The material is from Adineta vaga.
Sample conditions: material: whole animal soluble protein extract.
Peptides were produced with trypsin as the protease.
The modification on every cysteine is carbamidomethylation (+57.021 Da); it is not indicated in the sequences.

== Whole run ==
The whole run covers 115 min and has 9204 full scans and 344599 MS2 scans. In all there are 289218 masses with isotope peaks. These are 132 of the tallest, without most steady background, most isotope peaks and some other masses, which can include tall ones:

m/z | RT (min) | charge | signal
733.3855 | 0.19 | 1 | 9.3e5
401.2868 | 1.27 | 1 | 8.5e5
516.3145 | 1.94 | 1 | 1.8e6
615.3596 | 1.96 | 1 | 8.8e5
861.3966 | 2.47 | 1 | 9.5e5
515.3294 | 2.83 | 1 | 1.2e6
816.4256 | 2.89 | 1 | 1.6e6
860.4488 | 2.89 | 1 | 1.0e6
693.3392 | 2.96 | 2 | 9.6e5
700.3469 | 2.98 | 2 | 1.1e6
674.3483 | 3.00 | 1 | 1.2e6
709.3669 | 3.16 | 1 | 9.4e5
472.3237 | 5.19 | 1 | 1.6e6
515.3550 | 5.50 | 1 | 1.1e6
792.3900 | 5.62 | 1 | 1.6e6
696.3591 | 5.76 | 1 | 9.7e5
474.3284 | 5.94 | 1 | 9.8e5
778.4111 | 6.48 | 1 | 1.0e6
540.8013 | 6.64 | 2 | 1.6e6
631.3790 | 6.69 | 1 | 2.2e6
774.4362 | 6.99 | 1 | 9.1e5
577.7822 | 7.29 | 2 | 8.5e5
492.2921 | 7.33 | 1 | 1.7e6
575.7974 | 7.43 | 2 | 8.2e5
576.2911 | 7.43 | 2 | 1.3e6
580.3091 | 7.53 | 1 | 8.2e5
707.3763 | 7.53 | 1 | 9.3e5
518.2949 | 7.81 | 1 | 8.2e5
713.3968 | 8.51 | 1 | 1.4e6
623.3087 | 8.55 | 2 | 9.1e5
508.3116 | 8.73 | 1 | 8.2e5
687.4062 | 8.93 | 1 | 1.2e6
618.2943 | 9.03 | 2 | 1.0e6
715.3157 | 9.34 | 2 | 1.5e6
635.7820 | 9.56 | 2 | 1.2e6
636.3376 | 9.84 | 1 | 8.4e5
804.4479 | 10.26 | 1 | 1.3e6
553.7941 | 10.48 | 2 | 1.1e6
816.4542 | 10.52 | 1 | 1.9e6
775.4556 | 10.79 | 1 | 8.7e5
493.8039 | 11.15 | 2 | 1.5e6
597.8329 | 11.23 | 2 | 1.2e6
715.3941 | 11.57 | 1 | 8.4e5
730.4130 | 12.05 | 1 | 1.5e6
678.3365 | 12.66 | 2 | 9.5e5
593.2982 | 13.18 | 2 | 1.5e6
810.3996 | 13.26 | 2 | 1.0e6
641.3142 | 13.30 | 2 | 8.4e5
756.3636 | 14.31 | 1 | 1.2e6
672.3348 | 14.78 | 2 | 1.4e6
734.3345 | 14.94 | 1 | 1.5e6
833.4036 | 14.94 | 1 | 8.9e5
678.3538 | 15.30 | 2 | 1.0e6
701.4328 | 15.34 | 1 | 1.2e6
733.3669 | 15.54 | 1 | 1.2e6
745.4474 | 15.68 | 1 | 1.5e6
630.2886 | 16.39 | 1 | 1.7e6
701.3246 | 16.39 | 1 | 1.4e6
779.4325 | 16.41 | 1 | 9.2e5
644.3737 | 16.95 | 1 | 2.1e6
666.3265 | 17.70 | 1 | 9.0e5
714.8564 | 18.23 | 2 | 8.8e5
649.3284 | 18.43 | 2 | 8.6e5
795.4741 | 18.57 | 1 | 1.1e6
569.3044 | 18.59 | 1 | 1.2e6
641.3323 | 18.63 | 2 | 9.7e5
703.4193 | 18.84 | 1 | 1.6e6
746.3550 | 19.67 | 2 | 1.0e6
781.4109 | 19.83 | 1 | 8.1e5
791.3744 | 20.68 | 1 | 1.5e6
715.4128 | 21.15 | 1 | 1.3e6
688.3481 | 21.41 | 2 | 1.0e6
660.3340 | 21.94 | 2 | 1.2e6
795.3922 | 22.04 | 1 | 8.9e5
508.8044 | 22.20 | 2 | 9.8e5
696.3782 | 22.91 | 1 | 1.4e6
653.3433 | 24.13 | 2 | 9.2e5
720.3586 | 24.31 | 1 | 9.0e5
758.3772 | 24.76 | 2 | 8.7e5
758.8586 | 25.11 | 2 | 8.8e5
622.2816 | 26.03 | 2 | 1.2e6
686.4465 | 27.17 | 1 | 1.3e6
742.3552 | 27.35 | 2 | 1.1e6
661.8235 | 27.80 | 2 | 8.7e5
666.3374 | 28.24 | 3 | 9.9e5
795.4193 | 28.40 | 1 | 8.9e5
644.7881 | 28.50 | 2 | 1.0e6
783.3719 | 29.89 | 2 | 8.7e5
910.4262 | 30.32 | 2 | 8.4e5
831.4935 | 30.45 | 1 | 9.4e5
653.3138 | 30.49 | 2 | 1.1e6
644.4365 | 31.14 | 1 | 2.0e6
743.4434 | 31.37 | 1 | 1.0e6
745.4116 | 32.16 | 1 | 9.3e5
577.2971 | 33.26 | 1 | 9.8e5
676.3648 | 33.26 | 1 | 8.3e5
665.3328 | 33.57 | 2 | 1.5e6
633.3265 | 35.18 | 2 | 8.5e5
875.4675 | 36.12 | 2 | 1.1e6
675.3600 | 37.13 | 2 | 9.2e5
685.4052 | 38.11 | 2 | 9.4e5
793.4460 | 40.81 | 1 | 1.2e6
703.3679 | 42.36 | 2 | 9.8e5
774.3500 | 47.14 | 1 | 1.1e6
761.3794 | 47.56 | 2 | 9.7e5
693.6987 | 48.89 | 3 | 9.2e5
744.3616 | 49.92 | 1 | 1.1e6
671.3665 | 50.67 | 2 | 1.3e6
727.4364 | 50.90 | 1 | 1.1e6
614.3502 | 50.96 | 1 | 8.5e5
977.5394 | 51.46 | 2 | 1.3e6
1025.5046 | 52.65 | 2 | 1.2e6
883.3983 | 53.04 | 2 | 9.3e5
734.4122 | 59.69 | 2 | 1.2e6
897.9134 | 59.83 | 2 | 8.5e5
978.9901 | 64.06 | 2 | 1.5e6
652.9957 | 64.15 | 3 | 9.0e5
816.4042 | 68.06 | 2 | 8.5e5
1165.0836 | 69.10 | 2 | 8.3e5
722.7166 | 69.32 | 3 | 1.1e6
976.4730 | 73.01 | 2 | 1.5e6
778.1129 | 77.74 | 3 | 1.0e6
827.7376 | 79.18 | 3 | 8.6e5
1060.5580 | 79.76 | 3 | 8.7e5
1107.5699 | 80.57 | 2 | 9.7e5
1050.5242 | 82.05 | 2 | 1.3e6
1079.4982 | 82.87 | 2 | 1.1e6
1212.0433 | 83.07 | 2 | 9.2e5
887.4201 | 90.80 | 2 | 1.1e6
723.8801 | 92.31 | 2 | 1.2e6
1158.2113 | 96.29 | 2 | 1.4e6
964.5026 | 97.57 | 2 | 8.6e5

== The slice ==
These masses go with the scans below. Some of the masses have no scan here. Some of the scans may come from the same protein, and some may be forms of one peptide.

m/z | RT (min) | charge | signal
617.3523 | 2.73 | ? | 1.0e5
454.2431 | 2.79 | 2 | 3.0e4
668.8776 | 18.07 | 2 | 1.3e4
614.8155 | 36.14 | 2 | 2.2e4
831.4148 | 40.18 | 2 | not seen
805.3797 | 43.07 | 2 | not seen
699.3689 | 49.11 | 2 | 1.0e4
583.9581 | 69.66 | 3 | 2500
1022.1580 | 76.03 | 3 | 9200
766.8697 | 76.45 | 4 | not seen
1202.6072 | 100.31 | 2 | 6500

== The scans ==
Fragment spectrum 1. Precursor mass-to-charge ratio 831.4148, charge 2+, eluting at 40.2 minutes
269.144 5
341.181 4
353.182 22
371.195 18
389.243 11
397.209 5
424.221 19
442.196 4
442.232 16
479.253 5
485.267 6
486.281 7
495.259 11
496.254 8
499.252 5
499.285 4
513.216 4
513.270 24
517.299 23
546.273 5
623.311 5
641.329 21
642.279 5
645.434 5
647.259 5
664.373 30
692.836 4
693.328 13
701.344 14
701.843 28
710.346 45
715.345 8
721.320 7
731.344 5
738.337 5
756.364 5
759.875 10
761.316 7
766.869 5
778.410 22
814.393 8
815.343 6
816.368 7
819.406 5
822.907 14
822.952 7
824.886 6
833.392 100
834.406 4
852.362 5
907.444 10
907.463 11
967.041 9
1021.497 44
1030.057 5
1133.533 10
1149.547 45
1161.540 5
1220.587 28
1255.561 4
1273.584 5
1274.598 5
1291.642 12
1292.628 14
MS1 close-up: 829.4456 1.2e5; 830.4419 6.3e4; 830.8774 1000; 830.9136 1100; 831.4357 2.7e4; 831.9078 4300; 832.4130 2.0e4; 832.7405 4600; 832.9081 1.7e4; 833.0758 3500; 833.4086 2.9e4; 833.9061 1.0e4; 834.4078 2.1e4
Ranking:
1. ELQAAQNENFQLEK	0.99
From: Uncharacterized protein (EDS130_LOCUS16976, A0A814JSR8, Adineta ricciae)
Ions assigned: b_3-H2O at 353.182 | b_3 at 371.195 | y_3 at 389.243 | b_4-H2O at 424.221 | b_4 at 442.232 | b_5-H2O at 495.259 | y_4-H2O at 499.285 | b_5 at 513.270 | y_4 at 517.299 | b_6-H2O at 623.311 | b_6 at 641.329 | y_5 at 664.373 | y_12-H2O++ at 701.344 | y_12-NH3++ at 701.843 | y_12++ at 710.346 | b_7-NH3 at 738.337 | y_6 at 778.410 | precursor-NH3++ at 822.907 | y_7 at 907.444 | y_8 at 1021.497 | y_9 at 1149.547 | y_10 at 1220.587 | b_11-H2O at 1255.561 | b_11 at 1273.584 | y_11-NH3 at 1274.598 | y_11 at 1291.642

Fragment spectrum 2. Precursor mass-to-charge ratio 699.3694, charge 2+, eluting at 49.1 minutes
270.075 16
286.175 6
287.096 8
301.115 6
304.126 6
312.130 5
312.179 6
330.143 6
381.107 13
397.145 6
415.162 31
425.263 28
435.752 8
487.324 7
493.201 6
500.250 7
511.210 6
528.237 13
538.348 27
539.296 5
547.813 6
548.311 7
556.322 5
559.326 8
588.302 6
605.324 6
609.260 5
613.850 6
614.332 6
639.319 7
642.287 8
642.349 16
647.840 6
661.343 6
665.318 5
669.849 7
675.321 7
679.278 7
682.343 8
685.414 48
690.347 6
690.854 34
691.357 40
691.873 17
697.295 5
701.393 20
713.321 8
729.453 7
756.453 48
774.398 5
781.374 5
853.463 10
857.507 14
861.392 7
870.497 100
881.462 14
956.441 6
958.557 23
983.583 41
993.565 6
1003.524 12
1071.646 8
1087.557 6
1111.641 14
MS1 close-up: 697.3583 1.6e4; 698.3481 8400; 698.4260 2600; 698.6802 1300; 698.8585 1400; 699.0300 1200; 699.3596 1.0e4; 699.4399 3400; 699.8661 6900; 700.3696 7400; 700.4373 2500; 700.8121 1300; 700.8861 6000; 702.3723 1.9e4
Ranking:
1. NGDQLNAFLLHR	0.65
2. NGDQINAFLLHR	0.30
Leucine and isoleucine cannot be told apart here.
From: Uncharacterized protein (EDS130_LOCUS16976, A0A814JSR8, Adineta ricciae)
Ions assigned for the leading candidate: b_3-NH3 at 270.075 | b_3 at 287.096 | internal-GDQ at 301.115 | y_2 at 312.179 | b_4-H2O at 397.145 | b_4 at 415.162 | y_3 at 425.263 | y_7++ at 435.752 | a_5 at 500.250 | b_5-NH3 at 511.210 | b_5 at 528.237 | y_4 at 538.348 | y_9-NH3++ at 547.813 | y_9-NH3++ 13C at 548.311 | y_9++ at 556.322 | y_10-NH3++ at 605.324 | b_6 at 642.287 | y_11++ at 642.349 | y_5 at 685.414 | precursor-NH3++ at 690.854 | precursor-NH3++ 13C at 691.357 | b_7 at 713.321 | y_6 at 756.453 | y_7-NH3 at 853.463 | y_7 at 870.497 | b_9-NH3 at 956.441 | y_8 at 983.583 | y_9 at 1111.641

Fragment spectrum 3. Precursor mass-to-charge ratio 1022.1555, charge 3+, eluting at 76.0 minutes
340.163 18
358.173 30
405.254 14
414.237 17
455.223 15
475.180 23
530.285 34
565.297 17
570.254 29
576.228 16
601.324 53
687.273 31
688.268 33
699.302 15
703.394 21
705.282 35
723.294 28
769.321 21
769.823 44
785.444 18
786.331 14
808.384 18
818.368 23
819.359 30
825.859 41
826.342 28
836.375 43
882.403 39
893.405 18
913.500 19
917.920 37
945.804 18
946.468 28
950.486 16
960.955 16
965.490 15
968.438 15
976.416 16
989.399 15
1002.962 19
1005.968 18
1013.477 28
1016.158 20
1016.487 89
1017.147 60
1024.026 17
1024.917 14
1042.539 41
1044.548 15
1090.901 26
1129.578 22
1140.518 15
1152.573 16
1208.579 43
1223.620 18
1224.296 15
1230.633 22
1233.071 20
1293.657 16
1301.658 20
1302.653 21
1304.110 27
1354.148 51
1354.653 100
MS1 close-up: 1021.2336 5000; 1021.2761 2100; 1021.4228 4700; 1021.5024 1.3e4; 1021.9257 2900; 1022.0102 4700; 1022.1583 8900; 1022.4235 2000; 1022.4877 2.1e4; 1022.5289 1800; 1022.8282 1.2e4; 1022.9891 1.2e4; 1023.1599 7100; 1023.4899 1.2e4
Ranking:
1. NDKPDESSDEEKYLIATSEQAIAAFHR	0.99
From: a variant or close relative of serine--tRNA ligase (EDS130_LOCUS10257, A0A814GAL6, Adineta ricciae)
Ions assigned: b_3-H2O at 340.163 | b_3 at 358.173 | internal-KYL at 405.254 | b_4 at 455.223 | y_4 at 530.285 | y_10++ at 565.297 | b_5 at 570.254 | y_5 at 601.324 | b_6 at 699.302 | b_13++ at 769.321 | y_7 at 785.444 | b_7 at 786.331 | b_14++ at 825.859 | b_15++ at 882.403 | y_8 at 913.500 | b_16++ at 917.920 | y_25+++ at 945.804 | b_17++ at 968.438 | b_18-H2O++ at 1002.962 | precursor-H2O+++ at 1016.158 | precursor-NH3+++ at 1016.487 | y_9 at 1042.539 | y_10 at 1129.578 | b_20++ at 1140.518 | y_11 at 1230.633 | y_12 at 1301.658 | y_12 13C at 1302.653 | y_24++ at 1354.148 | y_24++ 13C at 1354.653
Likely also present: STNGDTFLGGEDFDNTLLK [z=2] - b_5 at 475.180 | b_6 at 576.228 | b_7 at 723.294 | b_8 at 836.375 | b_9 at 893.405 | y_8 at 965.490 | y_11 at 1208.579

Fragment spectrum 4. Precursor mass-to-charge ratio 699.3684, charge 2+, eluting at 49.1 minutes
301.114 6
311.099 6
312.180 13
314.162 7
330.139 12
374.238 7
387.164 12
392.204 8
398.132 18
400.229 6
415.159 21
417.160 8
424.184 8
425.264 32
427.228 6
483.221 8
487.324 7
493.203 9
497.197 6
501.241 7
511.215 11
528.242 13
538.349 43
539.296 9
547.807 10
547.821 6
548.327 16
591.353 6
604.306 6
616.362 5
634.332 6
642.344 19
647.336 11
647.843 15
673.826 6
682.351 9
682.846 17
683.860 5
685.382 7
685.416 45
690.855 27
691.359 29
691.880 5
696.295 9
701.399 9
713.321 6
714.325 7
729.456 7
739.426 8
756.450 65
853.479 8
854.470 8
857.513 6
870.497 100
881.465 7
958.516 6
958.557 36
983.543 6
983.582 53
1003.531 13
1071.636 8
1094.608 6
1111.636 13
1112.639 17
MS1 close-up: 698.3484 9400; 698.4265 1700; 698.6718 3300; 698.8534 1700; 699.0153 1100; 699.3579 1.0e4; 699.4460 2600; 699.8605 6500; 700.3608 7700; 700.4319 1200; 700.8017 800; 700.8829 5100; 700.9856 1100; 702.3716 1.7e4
Ranking:
1. NGDQLNAFLLHR	0.65
2. NGDQINAFLLHR	0.30
Leucine and isoleucine cannot be told apart here.
From: Uncharacterized protein (EDS130_LOCUS16976, A0A814JSR8, Adineta ricciae)
Ions assigned for the leading candidate: internal-GDQ at 301.114 | y_2 at 312.180 | a_4 at 387.164 | b_4-NH3 at 398.132 | b_4 at 415.159 | y_3 at 425.264 | internal-QLNA at 427.228 | b_5-NH3 at 511.215 | b_5 at 528.242 | y_4 at 538.349 | y_9-NH3++ at 547.807 | y_11++ at 642.344 | y_5 at 685.416 | precursor-NH3++ at 690.855 | precursor-NH3++ 13C at 691.359 | b_7-NH3 at 696.295 | b_7 at 713.321 | y_6-NH3 at 739.426 | y_6 at 756.450 | y_7-NH3 at 853.479 | y_7 at 870.497 | y_8 at 983.582 | y_9-NH3 at 1094.608 | y_9 at 1111.636 | y_9 13C at 1112.639

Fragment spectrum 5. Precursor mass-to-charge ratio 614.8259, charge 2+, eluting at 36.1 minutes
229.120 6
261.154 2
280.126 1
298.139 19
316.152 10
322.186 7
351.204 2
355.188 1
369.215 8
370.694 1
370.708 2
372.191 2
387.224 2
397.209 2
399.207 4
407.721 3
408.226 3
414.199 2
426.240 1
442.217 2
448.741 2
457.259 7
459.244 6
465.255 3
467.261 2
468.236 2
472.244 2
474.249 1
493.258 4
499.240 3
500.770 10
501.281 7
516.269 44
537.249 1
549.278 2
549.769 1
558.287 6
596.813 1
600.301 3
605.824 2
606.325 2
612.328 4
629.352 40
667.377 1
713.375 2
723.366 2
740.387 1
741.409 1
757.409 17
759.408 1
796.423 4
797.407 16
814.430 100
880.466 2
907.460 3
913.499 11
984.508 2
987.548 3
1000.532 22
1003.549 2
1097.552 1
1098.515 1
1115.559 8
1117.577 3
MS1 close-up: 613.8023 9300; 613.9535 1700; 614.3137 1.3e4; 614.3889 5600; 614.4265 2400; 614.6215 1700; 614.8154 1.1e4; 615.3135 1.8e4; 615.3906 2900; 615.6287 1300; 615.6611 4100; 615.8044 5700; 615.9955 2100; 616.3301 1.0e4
Ranking:
1. LDSVGQLGHFR	0.99
From: Uncharacterized protein (EDS130_LOCUS16976, A0A814JSR8, Adineta ricciae)
Ions assigned: b_2 at 229.120 | b_3-H2O at 298.139 | b_3 at 316.152 | y_2 at 322.186 | y_6-NH3++ at 370.694 | internal-SVGQ at 372.191 | b_4-H2O at 397.209 | y_7-NH3++ at 399.207 | y_7++ at 407.721 | y_3-NH3 at 442.217 | y_8-NH3++ at 448.741 | y_8++ at 457.259 | y_3 at 459.244 | b_5 at 472.244 | y_4-NH3 at 499.240 | y_9++ at 500.770 | y_4 at 516.269 | y_10-H2O++ at 549.278 | y_10-NH3++ at 549.769 | y_10++ at 558.287 | b_6 at 600.301 | precursor-H2O++ at 605.824 | precursor-H2O++ 13C at 606.325 | y_5-NH3 at 612.328 | y_5 at 629.352 | b_7 at 713.375 | y_6-NH3 at 740.387 | y_6 at 757.409 | y_7-NH3 at 797.407 | y_7 at 814.430 | b_9 at 907.460 | y_8 at 913.499 | y_9 at 1000.532 | y_10-H2O at 1097.552 | y_10-NH3 at 1098.515 | y_10 at 1115.559

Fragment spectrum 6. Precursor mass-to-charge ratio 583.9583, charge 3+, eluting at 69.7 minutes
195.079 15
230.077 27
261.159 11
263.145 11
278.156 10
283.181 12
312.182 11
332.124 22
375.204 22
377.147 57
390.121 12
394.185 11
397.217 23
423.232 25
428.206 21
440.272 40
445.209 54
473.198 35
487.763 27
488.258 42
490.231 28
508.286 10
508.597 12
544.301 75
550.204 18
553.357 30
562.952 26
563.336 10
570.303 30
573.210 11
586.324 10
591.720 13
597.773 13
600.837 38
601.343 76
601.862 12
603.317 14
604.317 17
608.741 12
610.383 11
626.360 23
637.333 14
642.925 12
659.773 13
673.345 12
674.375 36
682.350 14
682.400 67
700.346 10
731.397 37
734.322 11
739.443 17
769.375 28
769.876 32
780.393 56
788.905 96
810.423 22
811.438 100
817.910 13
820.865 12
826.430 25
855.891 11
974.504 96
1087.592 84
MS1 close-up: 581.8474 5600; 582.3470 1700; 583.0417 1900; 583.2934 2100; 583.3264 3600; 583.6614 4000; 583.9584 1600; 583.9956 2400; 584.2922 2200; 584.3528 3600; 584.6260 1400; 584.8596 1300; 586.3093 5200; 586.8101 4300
Ranking:
1. (+42.01)-MDNFLIYEEIHKR	0.99
From: Protein kinase domain-containing protein (BJG266_LOCUS29255, A0A815VIQ8, Adineta steineri)
Ions assigned: internal-DN at 230.077 | internal-FL at 261.159 | internal-NFL at 375.204 | internal-DNF at 377.147 | y_6-H2O++ at 397.217 | y_3 at 440.272 | y_7++ at 487.763 | internal-DNFL at 490.231 | internal-EIHK at 508.286 | y_8++ at 544.301 | b_4 at 550.204 | y_4 at 553.357 | y_9++ at 600.837 | y_10++ at 674.375 | y_5 at 682.400 | y_11++ at 731.397 | y_12-NH3++ at 780.393 | y_12++ at 788.905 | y_6 at 811.438 | y_7 at 974.504 | y_8 at 1087.592

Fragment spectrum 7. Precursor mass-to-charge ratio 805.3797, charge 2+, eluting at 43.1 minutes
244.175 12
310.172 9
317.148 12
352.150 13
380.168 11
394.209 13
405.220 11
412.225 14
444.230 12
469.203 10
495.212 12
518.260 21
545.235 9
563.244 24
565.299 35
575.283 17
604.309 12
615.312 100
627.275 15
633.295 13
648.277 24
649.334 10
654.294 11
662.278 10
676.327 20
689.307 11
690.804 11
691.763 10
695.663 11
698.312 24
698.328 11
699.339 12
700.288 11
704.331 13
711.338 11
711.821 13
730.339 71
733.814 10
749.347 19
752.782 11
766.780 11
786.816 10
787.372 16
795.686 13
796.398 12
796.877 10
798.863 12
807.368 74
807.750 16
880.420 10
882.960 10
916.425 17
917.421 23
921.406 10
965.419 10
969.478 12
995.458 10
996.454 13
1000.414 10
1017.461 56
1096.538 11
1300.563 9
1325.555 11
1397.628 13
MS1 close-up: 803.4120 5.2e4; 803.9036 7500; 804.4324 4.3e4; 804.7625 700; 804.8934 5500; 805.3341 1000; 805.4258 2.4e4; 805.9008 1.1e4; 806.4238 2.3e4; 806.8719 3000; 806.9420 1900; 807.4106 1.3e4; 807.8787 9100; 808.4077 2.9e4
Ranking:
1. ITAGSYTWDPNQEK	0.90
From: Uncharacterized protein (EDS130_LOCUS16976, A0A814JSR8, Adineta ricciae)
Ions assigned: internal-TAGS at 317.148 | internal-SYT at 352.150 | b_5-H2O at 412.225 | internal-PNQE at 469.203 | y_4 at 518.260 | b_6-H2O at 575.283 | y_5 at 615.312 | y_11-NH3++ at 654.294 | b_7-H2O at 676.327 | y_12-H2O++ at 689.307 | y_12++ at 698.312 | y_6 at 730.339 | precursor-NH3++ at 796.877 | b_8 at 880.420 | y_7 at 916.425 | b_9 at 995.458 | y_8 at 1017.461

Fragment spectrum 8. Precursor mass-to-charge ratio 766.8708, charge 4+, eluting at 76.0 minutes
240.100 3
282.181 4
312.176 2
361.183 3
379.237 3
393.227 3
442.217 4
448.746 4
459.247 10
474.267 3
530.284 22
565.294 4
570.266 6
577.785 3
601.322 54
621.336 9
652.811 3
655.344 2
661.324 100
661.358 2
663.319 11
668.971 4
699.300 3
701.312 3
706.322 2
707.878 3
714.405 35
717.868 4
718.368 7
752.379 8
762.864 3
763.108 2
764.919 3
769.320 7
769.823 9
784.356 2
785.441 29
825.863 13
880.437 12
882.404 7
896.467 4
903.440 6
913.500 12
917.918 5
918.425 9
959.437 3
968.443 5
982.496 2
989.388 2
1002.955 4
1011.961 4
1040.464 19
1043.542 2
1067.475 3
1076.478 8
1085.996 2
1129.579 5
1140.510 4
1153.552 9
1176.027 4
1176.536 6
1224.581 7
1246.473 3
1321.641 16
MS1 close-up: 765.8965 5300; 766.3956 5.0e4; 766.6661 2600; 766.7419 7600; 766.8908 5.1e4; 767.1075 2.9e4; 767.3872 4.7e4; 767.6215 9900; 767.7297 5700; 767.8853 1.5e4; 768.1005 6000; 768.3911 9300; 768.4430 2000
The same neutral mass as scan 3, at another charge and at about the same time. Shared peaks include scan 3's b_17++, b_20++, y_4, y_5, y_7, y_8, y_10 and y_10++.
Ranking:
1. NDKPDESSDEEKYLIATSEQAIAAFHR	0.99
From: a variant or close relative of serine--tRNA ligase (EDS130_LOCUS10257, A0A814GAL6, Adineta ricciae)
Ions assigned: y_2 at 312.176 | y_7++ at 393.227 | y_3-NH3 at 442.217 | y_8-NH3++ at 448.746 | y_3 at 459.247 | y_4 at 530.284 | y_10++ at 565.294 | y_5 at 601.322 | b_6 at 699.300 | y_13++ at 707.878 | y_6 at 714.405 | b_13++ at 769.320 | b_13++ 13C at 769.823 | b_21+++ at 784.356 | y_7 at 785.441 | b_14++ at 825.863 | b_15++ at 882.404 | y_8-NH3 at 896.467 | y_8 at 913.500 | b_16++ at 917.918 | b_25+++ at 918.425 | b_17-H2O++ at 959.437 | b_17++ at 968.443 | b_18-H2O++ at 1002.955 | b_18++ at 1011.961 | b_19-H2O++ at 1067.475 | b_19++ at 1076.478 | y_10 at 1129.579 | b_20++ at 1140.510 | b_21++ at 1176.027 | b_21++ 13C at 1176.536 | b_11 at 1246.473

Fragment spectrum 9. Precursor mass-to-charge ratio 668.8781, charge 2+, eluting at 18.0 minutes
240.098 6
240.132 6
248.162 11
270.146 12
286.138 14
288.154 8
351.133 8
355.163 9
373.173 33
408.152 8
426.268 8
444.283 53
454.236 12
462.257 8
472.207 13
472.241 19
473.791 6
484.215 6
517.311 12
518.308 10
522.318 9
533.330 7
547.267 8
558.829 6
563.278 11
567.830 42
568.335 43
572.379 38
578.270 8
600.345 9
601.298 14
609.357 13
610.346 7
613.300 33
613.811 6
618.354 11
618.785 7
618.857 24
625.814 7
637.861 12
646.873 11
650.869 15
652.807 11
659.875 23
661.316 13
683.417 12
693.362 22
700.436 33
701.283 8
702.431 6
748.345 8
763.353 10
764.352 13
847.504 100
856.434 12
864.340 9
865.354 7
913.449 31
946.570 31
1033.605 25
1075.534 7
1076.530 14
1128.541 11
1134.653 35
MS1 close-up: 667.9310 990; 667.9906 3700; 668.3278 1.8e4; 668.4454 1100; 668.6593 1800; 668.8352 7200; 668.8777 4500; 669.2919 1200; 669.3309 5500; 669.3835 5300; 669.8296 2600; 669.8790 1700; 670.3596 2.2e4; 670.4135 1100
Ranking:
1. TTTSVFQKPVTK	0.99
From: Uncharacterized protein (EDS130_LOCUS16976, A0A814JSR8, Adineta ricciae)
Ions assigned: y_2 at 248.162 | internal-TSV-H2O at 270.146 | b_3-H2O at 286.138 | internal-TSV at 288.154 | b_4-H2O at 373.173 | y_4-H2O at 426.268 | y_4 at 444.283 | b_5-H2O at 472.241 | y_8++ at 473.791 | y_9++ at 517.311 | y_10-H2O++ at 558.829 | y_10++ at 567.830 | y_10++ 13C at 568.335 | y_5 at 572.379 | y_11++ at 618.354 | precursor-H2O++ at 659.875 | y_6 at 700.436 | b_7-NH3 at 748.345 | y_7 at 847.504 | y_8 at 946.570 | y_9 at 1033.605 | y_10 at 1134.653

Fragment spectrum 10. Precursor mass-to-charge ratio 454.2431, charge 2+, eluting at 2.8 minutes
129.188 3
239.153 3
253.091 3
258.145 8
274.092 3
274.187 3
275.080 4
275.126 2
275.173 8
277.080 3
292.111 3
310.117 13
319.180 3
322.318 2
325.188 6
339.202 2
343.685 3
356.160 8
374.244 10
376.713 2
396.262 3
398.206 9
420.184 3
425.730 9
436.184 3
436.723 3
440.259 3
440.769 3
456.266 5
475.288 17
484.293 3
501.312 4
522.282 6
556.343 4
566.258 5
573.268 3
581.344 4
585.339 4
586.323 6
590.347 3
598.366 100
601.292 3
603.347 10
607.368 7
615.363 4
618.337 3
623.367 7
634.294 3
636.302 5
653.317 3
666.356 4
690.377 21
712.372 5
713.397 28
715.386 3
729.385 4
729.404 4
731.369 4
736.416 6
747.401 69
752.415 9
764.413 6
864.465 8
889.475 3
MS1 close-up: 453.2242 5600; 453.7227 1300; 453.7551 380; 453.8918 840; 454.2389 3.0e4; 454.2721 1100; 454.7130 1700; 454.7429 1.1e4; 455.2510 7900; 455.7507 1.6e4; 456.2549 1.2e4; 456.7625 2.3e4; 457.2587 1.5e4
Ranking:
1. GHDPQVVR	0.98
From: a variant or close relative of serine--tRNA ligase (EDS130_LOCUS10257, A0A814GAL6, Adineta ricciae)
Ions assigned: y_2 at 274.187 | b_3 at 310.117 | internal-PQV at 325.188 | y_7++ at 425.730 | y_4-NH3 at 484.293 | y_4 at 501.312 | y_5-NH3 at 581.344 | y_5 at 598.366 | b_6 at 634.294 | y_6 at 713.397

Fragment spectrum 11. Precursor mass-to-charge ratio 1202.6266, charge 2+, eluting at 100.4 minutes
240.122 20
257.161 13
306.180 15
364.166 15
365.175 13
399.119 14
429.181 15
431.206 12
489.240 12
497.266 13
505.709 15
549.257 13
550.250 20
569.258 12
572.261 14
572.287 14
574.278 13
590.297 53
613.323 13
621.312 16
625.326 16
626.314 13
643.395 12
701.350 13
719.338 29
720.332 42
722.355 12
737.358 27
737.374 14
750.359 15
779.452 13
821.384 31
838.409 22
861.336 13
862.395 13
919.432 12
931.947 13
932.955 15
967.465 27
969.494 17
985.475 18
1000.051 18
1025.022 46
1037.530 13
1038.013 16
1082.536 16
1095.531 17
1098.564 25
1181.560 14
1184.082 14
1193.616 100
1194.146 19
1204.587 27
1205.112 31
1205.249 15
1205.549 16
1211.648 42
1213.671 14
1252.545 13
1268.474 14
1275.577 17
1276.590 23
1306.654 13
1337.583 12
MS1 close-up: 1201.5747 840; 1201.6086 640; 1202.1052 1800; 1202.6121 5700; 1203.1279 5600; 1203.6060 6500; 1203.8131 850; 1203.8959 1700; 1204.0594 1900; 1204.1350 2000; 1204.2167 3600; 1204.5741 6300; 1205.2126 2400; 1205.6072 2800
Ranking:
1. FNTNLFTFILPSSFLLGTDEK	0.50
From: Uncharacterized protein (EDS130_LOCUS16976, A0A814JSR8, Adineta ricciae), if the peptide is right
Ions assigned: y_5 at 549.257 | b_5-H2O at 572.287 | b_5 at 590.297 | b_6-H2O at 719.338 | b_6-NH3 at 720.332 | b_6 at 737.358 | b_7-NH3 at 821.384 | b_7 at 838.409 | b_8-H2O at 967.465 | b_8 at 985.475 | b_9 at 1098.564 | y_11 at 1193.616 | b_10 at 1211.648

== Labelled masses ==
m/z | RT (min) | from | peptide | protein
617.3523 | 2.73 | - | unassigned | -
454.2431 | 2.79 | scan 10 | GHDPQVVR | a variant or close relative of serine--tRNA ligase (A0A814GAL6)
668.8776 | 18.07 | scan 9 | TTTSVFQKPVTK | Uncharacterized protein (A0A814JSR8)
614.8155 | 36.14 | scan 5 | LDSVGQLGHFR | Uncharacterized protein (A0A814JSR8)
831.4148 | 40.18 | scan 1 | ELQAAQNENFQLEK | Uncharacterized protein (A0A814JSR8)
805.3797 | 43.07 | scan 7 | ITAGSYTWDPNQEK | Uncharacterized protein (A0A814JSR8)
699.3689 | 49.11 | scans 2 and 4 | NGDQLNAFLLHR (I or L uncertain) | Uncharacterized protein (A0A814JSR8)
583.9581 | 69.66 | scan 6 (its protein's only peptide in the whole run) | (+42.01)-MDNFLIYEEIHKR | Protein kinase domain-containing protein (A0A815VIQ8) (rests on one peptide)
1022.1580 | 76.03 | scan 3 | NDKPDESSDEEKYLIATSEQAIAAFHR | a variant or close relative of serine--tRNA ligase (A0A814GAL6)
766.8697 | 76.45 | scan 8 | NDKPDESSDEEKYLIATSEQAIAAFHR | a variant or close relative of serine--tRNA ligase (A0A814GAL6)
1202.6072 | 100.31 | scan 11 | FNTNLFTFILPSSFLLGTDEK (only a guess) | Uncharacterized protein (A0A814JSR8), if the peptide is right

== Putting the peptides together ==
- Scans 1, 2, 4, 5, 7 and 9: 5 peptides of Uncharacterized protein (EDS130_LOCUS16976, A0A814JSR8, Adineta ricciae). These scans cover residues 54-65, 196-206, 227-240, 362-373 and 441-454 of its 630 residues. Scan 11 may belong here too.
- Scans 3, 8 and 10: 2 peptides of serine--tRNA ligase (EDS130_LOCUS10257, A0A814GAL6, Adineta ricciae) or of its close relatives.